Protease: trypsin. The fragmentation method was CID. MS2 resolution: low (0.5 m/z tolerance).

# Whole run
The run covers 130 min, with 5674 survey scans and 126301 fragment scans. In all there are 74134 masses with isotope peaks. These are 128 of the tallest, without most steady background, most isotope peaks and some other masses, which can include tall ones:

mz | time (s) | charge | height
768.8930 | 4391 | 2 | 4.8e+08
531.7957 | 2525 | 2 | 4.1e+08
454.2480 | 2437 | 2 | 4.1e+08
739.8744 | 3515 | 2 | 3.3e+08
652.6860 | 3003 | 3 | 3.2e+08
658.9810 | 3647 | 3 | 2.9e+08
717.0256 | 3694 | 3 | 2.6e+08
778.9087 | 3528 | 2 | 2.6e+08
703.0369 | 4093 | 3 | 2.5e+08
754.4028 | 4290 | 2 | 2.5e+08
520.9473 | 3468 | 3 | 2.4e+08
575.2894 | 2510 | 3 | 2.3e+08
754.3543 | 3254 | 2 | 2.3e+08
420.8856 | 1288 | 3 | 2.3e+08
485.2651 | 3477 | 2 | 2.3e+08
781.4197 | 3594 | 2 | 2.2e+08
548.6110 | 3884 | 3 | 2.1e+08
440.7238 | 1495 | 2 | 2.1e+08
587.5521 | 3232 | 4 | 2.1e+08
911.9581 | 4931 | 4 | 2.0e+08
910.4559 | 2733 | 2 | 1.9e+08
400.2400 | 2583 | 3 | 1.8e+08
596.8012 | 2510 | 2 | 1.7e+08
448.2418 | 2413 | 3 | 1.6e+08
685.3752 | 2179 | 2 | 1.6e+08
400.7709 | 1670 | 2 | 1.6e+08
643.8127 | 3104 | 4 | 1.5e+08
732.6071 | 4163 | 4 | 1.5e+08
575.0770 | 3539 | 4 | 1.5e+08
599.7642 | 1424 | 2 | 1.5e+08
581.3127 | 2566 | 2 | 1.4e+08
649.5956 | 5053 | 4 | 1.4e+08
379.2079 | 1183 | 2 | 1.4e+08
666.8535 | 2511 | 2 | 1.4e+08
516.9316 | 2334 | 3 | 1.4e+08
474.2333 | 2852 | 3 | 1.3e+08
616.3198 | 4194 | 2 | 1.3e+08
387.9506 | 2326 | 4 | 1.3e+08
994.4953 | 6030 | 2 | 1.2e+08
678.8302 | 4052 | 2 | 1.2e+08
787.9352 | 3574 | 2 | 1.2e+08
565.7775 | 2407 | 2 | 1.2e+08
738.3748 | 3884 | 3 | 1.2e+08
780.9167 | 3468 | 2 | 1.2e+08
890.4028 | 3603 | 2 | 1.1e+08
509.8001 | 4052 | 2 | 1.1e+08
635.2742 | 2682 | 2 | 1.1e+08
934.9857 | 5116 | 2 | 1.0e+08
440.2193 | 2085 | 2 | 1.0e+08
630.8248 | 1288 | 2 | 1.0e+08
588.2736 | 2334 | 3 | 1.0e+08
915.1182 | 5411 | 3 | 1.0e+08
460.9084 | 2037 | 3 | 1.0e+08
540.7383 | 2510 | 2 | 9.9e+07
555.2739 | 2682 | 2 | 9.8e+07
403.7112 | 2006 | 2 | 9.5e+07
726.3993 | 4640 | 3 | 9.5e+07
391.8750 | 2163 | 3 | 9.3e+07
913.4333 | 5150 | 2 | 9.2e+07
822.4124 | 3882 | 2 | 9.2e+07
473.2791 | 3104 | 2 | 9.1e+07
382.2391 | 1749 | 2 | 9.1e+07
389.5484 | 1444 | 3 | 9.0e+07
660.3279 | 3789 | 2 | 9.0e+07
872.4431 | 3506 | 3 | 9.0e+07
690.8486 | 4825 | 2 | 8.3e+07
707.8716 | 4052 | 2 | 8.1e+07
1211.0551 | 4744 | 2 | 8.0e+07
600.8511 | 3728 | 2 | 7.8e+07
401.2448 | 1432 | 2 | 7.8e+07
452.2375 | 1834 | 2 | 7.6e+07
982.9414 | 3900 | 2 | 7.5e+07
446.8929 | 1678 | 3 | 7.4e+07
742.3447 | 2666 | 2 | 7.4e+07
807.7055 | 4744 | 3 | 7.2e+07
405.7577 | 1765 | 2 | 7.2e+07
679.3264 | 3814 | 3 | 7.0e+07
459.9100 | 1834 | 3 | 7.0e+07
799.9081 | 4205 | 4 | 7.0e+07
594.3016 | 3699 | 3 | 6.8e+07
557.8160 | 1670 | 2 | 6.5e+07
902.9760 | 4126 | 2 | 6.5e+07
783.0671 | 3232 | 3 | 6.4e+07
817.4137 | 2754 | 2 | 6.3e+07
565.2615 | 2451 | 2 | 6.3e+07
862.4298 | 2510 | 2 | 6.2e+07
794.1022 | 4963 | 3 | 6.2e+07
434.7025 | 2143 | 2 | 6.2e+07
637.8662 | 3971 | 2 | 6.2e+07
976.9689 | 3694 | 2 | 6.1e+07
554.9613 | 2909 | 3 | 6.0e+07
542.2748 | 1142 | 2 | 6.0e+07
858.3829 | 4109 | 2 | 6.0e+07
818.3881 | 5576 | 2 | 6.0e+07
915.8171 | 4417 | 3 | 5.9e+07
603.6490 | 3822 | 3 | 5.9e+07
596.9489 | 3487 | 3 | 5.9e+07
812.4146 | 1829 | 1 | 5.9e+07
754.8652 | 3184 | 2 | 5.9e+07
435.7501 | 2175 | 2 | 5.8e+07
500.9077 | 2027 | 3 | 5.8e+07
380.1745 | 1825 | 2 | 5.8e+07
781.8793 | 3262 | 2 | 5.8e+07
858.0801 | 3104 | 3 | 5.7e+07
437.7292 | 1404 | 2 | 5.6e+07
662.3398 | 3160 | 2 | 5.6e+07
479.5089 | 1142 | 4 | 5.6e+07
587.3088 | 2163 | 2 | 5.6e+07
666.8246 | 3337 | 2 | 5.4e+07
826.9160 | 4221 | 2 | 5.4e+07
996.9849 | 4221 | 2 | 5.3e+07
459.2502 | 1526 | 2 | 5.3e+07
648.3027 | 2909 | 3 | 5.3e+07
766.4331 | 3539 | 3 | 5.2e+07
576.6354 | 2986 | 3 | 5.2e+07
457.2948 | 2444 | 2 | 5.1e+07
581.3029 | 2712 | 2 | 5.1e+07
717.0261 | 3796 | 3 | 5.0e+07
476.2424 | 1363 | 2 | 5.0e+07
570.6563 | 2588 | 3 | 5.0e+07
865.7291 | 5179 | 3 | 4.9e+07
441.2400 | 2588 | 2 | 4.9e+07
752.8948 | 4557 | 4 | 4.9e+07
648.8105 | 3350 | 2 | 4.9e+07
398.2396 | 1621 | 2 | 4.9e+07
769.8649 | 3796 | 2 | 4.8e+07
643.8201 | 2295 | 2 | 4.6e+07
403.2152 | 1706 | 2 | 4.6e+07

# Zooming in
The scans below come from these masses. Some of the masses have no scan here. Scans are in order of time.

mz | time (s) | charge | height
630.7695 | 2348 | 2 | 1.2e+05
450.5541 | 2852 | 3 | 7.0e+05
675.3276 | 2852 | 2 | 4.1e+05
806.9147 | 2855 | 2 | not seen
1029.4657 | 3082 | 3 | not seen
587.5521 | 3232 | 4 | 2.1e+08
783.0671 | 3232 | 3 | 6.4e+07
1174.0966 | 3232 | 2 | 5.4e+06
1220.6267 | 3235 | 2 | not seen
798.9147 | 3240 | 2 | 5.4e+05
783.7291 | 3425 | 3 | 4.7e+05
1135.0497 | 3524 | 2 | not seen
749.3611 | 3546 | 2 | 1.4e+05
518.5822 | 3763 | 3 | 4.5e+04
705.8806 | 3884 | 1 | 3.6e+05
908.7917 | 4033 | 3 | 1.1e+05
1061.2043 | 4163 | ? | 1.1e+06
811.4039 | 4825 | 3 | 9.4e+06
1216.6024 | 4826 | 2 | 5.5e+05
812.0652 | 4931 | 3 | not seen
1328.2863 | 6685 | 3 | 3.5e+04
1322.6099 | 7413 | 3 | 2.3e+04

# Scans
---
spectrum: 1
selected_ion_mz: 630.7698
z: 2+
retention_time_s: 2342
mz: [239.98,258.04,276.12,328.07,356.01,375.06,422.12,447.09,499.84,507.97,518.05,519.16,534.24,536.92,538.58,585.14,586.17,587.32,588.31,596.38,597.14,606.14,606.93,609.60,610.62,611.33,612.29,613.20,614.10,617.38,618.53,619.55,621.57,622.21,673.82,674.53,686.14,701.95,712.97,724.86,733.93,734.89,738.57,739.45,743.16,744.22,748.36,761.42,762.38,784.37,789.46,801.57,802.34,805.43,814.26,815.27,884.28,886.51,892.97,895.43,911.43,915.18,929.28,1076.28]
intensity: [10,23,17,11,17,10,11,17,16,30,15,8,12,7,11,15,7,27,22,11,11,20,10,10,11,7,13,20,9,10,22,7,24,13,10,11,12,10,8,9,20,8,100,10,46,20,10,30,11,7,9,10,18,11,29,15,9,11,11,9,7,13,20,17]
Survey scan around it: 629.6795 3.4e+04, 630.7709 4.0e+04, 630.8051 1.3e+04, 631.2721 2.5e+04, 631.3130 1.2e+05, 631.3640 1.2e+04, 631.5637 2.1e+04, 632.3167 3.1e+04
Best hit: SPFDAGTYSC(cam)R
Confidence in the match: 0.99
Assignments: y6 743.16; y7 814.26; y10++ 587.32; p-H2O++ 621.57; y8 929.28; y6 isotope 744.22; b4 447.09; y9 1076.28; y4 585.14; b5 518.05; y7 isotope 815.27; y5 686.14; y3 422.12; y8-H2O 911.43; y4 isotope 586.17

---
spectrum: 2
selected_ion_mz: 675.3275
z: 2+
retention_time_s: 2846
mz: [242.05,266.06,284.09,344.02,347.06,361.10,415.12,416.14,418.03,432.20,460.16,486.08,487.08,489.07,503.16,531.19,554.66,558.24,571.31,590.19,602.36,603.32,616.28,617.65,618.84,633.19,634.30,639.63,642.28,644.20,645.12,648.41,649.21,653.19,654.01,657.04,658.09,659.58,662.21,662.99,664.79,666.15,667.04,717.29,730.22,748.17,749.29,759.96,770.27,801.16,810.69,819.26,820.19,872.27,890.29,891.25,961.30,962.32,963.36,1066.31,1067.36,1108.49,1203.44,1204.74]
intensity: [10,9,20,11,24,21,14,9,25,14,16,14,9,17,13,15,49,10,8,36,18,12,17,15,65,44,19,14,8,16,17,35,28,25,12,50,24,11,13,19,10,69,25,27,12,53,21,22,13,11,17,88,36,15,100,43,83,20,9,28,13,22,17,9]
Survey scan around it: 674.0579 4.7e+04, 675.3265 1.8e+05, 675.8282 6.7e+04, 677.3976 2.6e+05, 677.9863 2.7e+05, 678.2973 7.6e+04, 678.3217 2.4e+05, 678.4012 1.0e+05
Best hit: IGAFAAADSFDHK
Confidence in the match: 0.99
Assignments: y8 890.29; y7 819.26; y9 961.30; p-H2O++ 666.15; y12++ 618.84; y6 748.17; y10++ 554.66; y5 633.19; y8 isotope 891.25; y11++ 590.19; y7 isotope 820.19; b11 1066.31; b8 717.29; y10 1108.49; a4 361.10; y6 isotope 749.29; y2 284.09; y9 isotope 962.32; y5 isotope 634.30; b7 or b12++ 602.36; b12 1203.44; b5 460.16; y8-H2O 872.27; b6 531.19; a5 432.20; a6 503.16; b11 isotope 1067.36; y6-H2O 730.22; b3 242.05; y2-H2O 266.06

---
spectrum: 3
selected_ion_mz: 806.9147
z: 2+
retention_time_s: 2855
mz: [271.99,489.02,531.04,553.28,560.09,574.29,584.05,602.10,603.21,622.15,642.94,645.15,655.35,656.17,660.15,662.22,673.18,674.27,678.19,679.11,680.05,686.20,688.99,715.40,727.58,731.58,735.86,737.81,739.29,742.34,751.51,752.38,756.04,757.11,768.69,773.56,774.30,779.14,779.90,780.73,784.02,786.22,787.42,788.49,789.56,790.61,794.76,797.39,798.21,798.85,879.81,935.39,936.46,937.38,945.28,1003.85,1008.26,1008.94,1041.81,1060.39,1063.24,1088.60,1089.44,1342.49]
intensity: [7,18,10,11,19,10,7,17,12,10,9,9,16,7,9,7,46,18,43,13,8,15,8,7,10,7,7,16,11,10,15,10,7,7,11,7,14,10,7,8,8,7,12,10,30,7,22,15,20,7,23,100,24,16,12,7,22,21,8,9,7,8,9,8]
Best hit: VAMM(ox)TQPPSTPALPR
Confidence in the match: 0.65
Also possible: VAM(ox)MTQPPSTPALPR (0.25)
Assignments (top candidate): y9 935.39; b6 678.19; y9 isotope 936.46; p-H2O++ 798.21; b6 isotope 679.11; y5 553.28; b10 1060.39; b6-H2O 660.15; y2 271.99

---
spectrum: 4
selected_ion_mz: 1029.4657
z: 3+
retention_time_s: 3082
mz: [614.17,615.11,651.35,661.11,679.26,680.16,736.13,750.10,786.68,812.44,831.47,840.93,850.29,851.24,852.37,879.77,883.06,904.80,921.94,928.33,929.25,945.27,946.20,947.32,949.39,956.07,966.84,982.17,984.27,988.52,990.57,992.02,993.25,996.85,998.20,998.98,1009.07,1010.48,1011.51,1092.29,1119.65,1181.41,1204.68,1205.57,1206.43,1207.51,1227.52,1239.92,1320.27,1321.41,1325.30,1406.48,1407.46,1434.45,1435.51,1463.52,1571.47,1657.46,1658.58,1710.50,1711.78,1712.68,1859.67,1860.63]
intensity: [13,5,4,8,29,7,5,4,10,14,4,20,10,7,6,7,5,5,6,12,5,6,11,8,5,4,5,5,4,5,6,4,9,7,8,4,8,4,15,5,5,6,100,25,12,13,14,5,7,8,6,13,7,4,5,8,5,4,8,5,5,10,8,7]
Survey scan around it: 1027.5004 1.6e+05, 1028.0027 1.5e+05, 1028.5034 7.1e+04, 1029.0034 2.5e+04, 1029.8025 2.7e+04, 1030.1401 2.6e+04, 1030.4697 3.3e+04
Best hit: GLP(ox)GPP(ox)GAP(ox)GPQGFQGPP(ox)GEP(ox)GEPGGSGPMGP(ox)R
Confidence in the match: 0.20
Also possible: GLP(ox)GPP(ox)GAP(ox)GPQGFQGP(ox)PGEP(ox)GEP(ox)GGSGPMGPR (0.10); GLP(ox)GPP(ox)GAP(ox)GPQGFQGP(ox)PGEP(ox)GEPGGSGPM(ox)GPR (0.05)
Assignments (top candidate): y25++ 1204.68; b8 679.26; y18++ 840.93; y17++ 812.44; y13 1227.52; y13++ 614.17; b15 1406.48; y10 928.33; b11 946.20; b19-H2O 1712.68; b16 1463.52; b11 isotope 947.32; b8-H2O 661.11; b20 1859.67; b8 isotope 680.16; b15 isotope 1407.46; b20 isotope 1860.63; y10 isotope 929.25; y26++ 1239.92; y19++ 904.80

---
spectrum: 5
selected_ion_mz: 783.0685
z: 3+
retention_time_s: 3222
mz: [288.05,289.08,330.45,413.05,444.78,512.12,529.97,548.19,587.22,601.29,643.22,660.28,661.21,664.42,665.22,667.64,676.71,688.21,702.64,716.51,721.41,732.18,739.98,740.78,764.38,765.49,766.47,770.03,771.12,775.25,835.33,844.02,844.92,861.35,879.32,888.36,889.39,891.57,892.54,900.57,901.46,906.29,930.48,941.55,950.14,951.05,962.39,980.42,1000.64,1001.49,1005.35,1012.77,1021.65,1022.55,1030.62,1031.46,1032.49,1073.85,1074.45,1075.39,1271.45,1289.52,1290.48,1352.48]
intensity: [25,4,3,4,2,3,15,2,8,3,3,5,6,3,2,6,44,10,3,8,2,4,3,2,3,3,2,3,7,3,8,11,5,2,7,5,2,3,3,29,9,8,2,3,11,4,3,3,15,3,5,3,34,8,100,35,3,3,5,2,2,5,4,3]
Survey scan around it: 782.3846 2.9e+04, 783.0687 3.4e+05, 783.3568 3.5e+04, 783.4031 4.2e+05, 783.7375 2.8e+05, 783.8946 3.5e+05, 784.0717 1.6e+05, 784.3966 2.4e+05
Best hit: EAFTVIDQNRDGIIDKEDLR
Confidence in the match: 0.99
Assignments: b18++ 1030.62; b18-H2O++ 1021.65; y15++ 900.57; y2 288.05; y9++ or b5-H2O 529.97; y17++ 1000.64; y14++ 844.02; y16++ 950.14; y10++ 587.22; b6 661.21; y7 888.36; y5 660.28; b11 1289.52; b11 isotope 1290.48; y6 775.25; b5 548.19; y7 isotope 889.39

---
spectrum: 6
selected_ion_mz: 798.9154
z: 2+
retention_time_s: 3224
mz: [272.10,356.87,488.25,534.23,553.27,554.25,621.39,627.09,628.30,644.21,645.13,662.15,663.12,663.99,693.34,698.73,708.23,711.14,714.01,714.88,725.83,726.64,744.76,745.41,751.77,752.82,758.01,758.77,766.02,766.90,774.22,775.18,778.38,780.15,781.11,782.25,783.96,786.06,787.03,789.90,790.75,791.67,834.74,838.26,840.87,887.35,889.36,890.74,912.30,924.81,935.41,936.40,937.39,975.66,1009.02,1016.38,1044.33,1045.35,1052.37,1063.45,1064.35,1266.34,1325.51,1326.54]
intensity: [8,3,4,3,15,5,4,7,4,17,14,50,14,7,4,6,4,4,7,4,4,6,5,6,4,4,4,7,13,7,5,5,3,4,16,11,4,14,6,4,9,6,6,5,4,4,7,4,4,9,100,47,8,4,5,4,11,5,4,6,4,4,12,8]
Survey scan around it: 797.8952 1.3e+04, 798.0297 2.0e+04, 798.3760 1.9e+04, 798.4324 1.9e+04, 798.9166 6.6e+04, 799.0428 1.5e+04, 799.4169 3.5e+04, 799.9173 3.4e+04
Best hit: VAMMTQPPSTPALPR
Confidence in the match: 0.90
Assignments: y9 935.41; b6 662.15; y9 isotope 936.40; b6-H2O 644.21; y5 553.27; b6 isotope 663.12; b13 1325.51; b10 1044.33; p-NH3++ 790.75; b13 isotope 1326.54; y2 272.10; y10 1063.45; y5 isotope 554.25; b8-H2O 838.26; b10 isotope 1045.35; p-H2O++ 789.90; y10 isotope 1064.35; a10 1016.38; b5 534.23

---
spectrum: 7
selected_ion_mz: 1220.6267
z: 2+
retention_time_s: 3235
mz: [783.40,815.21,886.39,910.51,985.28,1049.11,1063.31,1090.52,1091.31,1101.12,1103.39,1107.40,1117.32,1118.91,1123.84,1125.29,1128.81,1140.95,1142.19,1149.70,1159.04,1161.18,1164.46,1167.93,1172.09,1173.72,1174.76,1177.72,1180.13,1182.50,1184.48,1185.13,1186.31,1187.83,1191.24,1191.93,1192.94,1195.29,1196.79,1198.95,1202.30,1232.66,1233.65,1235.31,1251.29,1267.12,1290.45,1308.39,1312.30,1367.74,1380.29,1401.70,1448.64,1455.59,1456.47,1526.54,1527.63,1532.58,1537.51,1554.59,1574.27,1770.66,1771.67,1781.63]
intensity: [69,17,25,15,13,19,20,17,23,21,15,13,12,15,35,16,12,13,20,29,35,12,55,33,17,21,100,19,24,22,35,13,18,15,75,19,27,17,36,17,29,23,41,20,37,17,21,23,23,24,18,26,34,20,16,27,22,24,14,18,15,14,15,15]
Best hit: ILSVEKEDAGTYTFQVQNNVGK
Confidence in the match: 0.90
Assignments: y21++ 1164.46; y8 or a8 886.39; y13 1455.59; b14 1554.59; y13 isotope 1456.47; y16 isotope 1771.67; y16 1770.66

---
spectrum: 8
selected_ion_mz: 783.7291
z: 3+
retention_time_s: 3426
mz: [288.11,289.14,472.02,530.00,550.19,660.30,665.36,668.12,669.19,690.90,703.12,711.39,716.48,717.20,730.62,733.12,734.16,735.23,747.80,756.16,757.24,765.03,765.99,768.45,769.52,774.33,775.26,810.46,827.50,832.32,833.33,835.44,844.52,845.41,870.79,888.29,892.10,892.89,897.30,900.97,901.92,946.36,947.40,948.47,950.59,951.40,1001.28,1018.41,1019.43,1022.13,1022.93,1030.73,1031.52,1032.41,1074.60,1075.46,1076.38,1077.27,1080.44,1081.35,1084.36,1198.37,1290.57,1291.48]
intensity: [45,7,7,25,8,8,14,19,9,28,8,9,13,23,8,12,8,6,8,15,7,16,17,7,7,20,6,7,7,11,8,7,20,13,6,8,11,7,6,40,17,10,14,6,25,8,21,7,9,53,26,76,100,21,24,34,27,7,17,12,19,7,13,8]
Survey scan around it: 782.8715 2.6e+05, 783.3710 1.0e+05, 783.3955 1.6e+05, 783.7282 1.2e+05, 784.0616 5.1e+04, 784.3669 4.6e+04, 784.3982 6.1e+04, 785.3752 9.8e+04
Best hit: EAFTVIDQN(deam)RDGIIDKEDLR at M+1
Confidence in the match: 0.85
Also possible: EAFTVIDQ(deam)NRDGIIDKEDLR at M+1 (0.05)
Assignments (top candidate): b18++ 1030.73; b18-H2O++ 1022.13; y2 288.11; y15++ 900.97; y9++ 530.00; y16++ 950.59; y18++ 1074.60; y14++ 844.52; y11++ or b12-H2O++ 665.36; b11 1290.57; y15-H2O++ 892.10; b9 1019.43; y7 888.29; y5 660.30; b11 isotope 1291.48; y14-H2O++ 835.44

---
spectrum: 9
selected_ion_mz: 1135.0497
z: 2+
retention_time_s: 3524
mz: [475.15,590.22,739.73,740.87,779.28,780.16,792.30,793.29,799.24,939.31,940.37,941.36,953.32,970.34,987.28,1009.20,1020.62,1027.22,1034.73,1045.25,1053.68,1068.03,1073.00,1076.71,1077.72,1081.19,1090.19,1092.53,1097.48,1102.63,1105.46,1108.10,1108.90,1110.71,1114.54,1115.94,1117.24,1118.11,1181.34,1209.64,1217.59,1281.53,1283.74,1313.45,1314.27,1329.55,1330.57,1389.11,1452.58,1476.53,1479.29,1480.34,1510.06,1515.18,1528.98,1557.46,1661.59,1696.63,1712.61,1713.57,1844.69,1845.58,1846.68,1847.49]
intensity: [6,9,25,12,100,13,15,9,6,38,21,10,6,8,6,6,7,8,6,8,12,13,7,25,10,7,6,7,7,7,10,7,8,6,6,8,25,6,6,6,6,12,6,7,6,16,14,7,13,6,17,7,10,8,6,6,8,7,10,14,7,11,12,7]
Best hit: IVNDNPYGNGTAIFTTN(deam)GATAR at M+1
Confidence in the match: 0.75
Assignments: y9 939.31; y9 isotope 940.37; b13 1329.55; y8 792.30; b13 isotope 1330.57; y15 1452.58; y13 1281.53; y11-H2O 1105.46; y17 1712.61; y6 590.22; y8 isotope 793.29; b16-NH3 1661.59; b10-NH3 1027.22; b9-NH3 970.34; y5 475.15; b14 1476.53; b9 987.28; b7-NH3 799.24

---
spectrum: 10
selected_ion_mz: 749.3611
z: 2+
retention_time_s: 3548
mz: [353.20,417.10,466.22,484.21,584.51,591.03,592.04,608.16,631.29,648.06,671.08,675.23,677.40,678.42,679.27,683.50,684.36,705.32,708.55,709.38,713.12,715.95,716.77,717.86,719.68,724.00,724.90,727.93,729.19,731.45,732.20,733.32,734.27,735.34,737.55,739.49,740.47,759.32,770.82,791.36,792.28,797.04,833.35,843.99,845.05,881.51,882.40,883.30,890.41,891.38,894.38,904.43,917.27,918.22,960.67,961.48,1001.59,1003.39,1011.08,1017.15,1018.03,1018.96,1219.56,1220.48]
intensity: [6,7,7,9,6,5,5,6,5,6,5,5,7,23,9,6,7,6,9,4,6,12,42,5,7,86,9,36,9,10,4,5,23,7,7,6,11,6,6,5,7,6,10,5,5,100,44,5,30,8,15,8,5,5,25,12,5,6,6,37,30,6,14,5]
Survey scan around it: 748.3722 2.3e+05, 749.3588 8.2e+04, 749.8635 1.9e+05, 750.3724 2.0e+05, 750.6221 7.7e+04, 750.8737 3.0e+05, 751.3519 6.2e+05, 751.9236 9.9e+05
Best hit: MFSNQGVCTLEIR
Confidence in the match: 0.99
Assignments: y8 890.41; y6 734.27; y11 1219.56; p-H2O++ 740.47; y7 833.35; y8 isotope 891.38; y6 isotope 735.34; y3 417.10; b5 608.16; y5 631.29; b5-NH3 591.03; y11 isotope 1220.48

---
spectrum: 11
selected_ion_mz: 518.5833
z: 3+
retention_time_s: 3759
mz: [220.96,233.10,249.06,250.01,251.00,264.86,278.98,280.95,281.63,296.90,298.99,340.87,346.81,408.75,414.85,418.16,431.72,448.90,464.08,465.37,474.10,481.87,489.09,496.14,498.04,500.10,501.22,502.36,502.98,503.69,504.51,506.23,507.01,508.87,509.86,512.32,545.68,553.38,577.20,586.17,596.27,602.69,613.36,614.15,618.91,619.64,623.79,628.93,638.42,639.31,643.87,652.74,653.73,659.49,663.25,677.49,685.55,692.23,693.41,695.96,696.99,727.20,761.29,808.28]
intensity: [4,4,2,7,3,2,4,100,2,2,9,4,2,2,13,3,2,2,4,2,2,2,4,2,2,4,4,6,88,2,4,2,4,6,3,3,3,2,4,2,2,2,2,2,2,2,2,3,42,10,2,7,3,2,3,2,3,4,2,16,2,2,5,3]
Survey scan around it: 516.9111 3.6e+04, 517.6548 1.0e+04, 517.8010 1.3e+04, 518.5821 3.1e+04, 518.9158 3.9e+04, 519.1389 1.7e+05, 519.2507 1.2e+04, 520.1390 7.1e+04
Best hit: YDGIHYLDIVDCK
Confidence in the match: 0.99
Assignments: y11++ 638.42; y12++ 695.96; b11++ 652.74; y2 250.01; y6 692.23; b2 278.98; y4 464.08; y5 577.20; b8++ 489.09; b9++ 545.68; y6 isotope 693.41; b5 586.17

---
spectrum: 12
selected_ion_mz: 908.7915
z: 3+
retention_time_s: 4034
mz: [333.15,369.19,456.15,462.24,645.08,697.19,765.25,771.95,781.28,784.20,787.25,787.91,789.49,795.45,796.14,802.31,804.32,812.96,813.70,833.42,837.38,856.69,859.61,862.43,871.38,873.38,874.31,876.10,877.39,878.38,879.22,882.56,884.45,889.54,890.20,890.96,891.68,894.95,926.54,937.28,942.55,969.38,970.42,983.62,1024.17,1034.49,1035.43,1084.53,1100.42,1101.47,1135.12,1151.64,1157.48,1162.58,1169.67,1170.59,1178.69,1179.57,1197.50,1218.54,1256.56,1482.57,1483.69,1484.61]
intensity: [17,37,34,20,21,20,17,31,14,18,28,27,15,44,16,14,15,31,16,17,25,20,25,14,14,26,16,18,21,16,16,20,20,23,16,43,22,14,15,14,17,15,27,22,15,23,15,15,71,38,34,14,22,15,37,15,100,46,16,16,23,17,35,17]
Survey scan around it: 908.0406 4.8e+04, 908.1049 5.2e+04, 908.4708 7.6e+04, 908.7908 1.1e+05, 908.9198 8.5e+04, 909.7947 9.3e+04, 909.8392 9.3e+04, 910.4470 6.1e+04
Best hit: VASSSQELAQVGPAAMLN(deam)GQSLQSPPR
Confidence in the match: 0.80
Also possible: VASSSQELAQVGPAAMLNGQ(deam)SLQSPPR (0.05)
Assignments (top candidate): b24++ 1178.69; b11 1100.42; b11 isotope 1101.47; y3 369.19; b24-H2O++ 1169.67; b23++ 1135.12; y4 456.15; y16++ 812.96; b9 873.38; b12 1157.48; y6 697.19; y11 1197.50; b9 isotope 874.31; y9 969.38; y18++ 926.54; y10 1084.53; b8 802.31; y17++ 862.43

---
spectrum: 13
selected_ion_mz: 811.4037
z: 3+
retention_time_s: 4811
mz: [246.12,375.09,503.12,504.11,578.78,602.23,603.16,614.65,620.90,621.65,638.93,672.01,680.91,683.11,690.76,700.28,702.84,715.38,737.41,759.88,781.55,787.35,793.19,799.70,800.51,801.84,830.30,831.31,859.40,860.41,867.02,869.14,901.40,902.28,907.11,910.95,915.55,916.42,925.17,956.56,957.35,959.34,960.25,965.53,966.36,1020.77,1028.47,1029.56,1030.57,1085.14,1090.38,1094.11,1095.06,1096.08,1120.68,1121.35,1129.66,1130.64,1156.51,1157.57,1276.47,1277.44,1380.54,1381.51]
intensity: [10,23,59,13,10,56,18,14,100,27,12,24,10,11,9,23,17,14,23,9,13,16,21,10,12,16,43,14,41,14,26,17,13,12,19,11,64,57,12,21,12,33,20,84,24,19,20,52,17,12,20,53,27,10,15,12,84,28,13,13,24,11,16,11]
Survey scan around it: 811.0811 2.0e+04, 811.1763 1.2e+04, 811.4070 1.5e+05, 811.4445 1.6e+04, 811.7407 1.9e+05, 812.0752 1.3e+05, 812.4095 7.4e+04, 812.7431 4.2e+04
Best hit: KLETDISQIQGEMEDIVQEAR
Confidence in the match: 0.99
Assignments: b20++ 1129.66; b17++ 965.53; b16++ or b8 915.55; y4 503.12; y5 602.23; b19++ 1094.11; b18++ 1029.56; y7 830.30; b15++ 859.40; y8 959.34; y15++ 867.02; b12++ 672.01; y11 1276.47; b6 700.28; b13++ 737.41; y3 375.09; b17-H2O++ 956.56; y9 1090.38; y8 isotope 960.25; b9 1028.47; y5 isotope 603.16; y12++ 702.84; b14++ 801.84; b7 787.35; b20-H2O++ 1120.68; y7 isotope 831.31; y6 715.38; b10 1156.51; y4 isotope 504.11; b19-H2O++ 1085.14; y11++ 638.93; y11 isotope 1277.44; y2 246.12; b10++ 578.78

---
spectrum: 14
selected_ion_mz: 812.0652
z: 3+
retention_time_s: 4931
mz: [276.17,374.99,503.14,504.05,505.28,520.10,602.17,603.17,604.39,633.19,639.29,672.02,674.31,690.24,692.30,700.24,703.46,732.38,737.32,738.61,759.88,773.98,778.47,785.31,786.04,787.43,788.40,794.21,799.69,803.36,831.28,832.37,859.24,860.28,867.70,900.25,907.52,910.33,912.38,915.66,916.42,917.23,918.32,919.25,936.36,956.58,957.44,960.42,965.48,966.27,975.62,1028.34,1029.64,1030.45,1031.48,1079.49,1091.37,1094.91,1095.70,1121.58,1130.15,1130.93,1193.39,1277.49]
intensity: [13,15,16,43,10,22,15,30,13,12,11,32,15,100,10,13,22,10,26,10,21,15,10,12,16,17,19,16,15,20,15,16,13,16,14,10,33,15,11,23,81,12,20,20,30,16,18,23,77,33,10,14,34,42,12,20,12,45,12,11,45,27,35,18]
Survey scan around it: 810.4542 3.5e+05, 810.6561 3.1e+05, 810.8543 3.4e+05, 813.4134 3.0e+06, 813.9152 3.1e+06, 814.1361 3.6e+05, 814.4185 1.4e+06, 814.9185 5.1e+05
Best hit: KLETDISQIQGEMEDIVQ(deam)EAR at M+1
Confidence in the match: 0.90
Assignments: b16++ 916.42; b17++ 965.48; b20++ 1130.15; b19++ 1094.91; y4 504.05; b18++ 1030.45; b12++ 672.02; y5 603.17; b13++ 737.32; y8 960.42; y12++ 703.46; y13++ 759.88; y11 1277.49; b7 787.43; b17-H2O++ 956.58; y7 831.28; y3 374.99; b9 1028.34; y15++ 867.70; b6 700.24; b15++ 859.24; y9 1091.37; y11++ 639.29

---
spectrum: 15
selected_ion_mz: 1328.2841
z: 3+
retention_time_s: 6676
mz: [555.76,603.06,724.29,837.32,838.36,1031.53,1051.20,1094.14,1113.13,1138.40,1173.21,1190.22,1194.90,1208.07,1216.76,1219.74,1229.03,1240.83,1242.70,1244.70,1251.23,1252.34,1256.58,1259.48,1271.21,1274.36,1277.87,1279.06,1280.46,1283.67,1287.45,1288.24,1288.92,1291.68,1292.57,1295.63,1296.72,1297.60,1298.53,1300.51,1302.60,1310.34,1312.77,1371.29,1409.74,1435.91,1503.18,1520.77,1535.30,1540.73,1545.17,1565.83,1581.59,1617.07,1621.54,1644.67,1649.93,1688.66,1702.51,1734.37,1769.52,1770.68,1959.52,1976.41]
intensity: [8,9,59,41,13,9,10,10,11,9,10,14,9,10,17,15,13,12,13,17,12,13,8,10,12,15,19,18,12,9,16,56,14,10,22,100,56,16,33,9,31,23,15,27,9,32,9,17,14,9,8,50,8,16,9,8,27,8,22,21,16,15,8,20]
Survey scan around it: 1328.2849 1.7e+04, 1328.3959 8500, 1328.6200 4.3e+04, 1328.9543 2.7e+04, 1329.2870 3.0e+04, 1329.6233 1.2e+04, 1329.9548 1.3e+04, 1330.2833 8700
Best hit: QGEEEEEEEEEEEEEILEENLLPFTIIPNPLAGR
Confidence in the match: 0.60
Assignments: y12 1295.63; y7 724.29; b21++ 1288.24; y12 isotope 1296.72; y8 837.32; b14 1734.37; y8 isotope 838.36; y26-H2O++ 1503.18; b16-NH3 1959.52

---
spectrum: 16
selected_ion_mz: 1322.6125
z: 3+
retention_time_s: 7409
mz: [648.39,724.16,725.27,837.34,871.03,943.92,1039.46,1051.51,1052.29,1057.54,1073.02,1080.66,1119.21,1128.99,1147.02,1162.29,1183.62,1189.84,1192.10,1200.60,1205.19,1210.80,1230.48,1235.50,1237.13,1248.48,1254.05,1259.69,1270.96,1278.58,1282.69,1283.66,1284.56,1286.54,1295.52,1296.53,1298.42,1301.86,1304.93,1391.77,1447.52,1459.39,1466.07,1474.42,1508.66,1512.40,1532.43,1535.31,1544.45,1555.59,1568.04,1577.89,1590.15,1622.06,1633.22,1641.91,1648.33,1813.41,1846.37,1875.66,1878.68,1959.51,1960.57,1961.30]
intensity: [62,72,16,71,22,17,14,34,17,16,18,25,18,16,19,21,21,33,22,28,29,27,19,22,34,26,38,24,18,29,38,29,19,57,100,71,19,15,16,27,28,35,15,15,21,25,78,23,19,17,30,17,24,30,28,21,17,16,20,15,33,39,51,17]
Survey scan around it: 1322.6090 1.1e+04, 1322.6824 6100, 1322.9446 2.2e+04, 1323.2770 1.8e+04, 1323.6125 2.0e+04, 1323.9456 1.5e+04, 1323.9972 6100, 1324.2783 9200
Best hit: (pyro)-QGEEEEEEEEEEEEEILEENLLPFTIIPNPLAGR
Confidence in the match: 0.90
Assignments: y12 1295.52; y7 724.16; y12 isotope 1296.53; y8 837.34; y12++ 648.39; b16 isotope 1960.57; b16 1959.51; y22++ 1254.05; b12 1459.39; y10 1051.51; y21++ 1189.84; b27++ 1622.06; y12-NH3 1278.58; y25++ 1447.52; y26++ 1512.40; b25++ 1508.66; b15 1846.37; y7 isotope 725.27

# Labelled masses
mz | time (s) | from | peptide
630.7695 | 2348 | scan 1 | SPFDAGTYSC(cam)R
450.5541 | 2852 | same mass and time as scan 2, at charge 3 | IGAFAAADSFDHK
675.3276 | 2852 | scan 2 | IGAFAAADSFDHK
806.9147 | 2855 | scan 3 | VAMM(ox)TQPPSTPALPR (site uncertain)
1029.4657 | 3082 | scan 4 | GLP(ox)GPP(ox)GAP(ox)GPQGFQGPP(ox)GEP(ox)GEPGGSGPMGP(ox)R (only a guess)
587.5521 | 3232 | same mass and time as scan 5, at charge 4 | EAFTVIDQNRDGIIDKEDLR
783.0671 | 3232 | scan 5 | EAFTVIDQNRDGIIDKEDLR
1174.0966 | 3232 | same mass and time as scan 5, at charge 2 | EAFTVIDQNRDGIIDKEDLR
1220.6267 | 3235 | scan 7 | ILSVEKEDAGTYTFQVQNNVGK
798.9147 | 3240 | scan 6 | VAMMTQPPSTPALPR
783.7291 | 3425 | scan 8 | EAFTVIDQN(deam)RDGIIDKEDLR at M+1
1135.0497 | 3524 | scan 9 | IVNDNPYGNGTAIFTTN(deam)GATAR at M+1 (uncertain)
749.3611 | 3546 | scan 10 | MFSNQGVCTLEIR
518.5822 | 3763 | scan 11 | YDGIHYLDIVDCK
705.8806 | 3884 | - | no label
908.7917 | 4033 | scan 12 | VASSSQELAQVGPAAMLN(deam)GQSLQSPPR (site uncertain)
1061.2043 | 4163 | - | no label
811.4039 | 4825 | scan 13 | KLETDISQIQGEMEDIVQEAR
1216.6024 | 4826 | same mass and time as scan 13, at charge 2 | KLETDISQIQGEMEDIVQEAR
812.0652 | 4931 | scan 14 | KLETDISQIQGEMEDIVQ(deam)EAR at M+1
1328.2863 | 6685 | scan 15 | QGEEEEEEEEEEEEEILEENLLPFTIIPNPLAGR (uncertain)
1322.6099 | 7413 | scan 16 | (pyro)-QGEEEEEEEEEEEEEILEENLLPFTIIPNPLAGR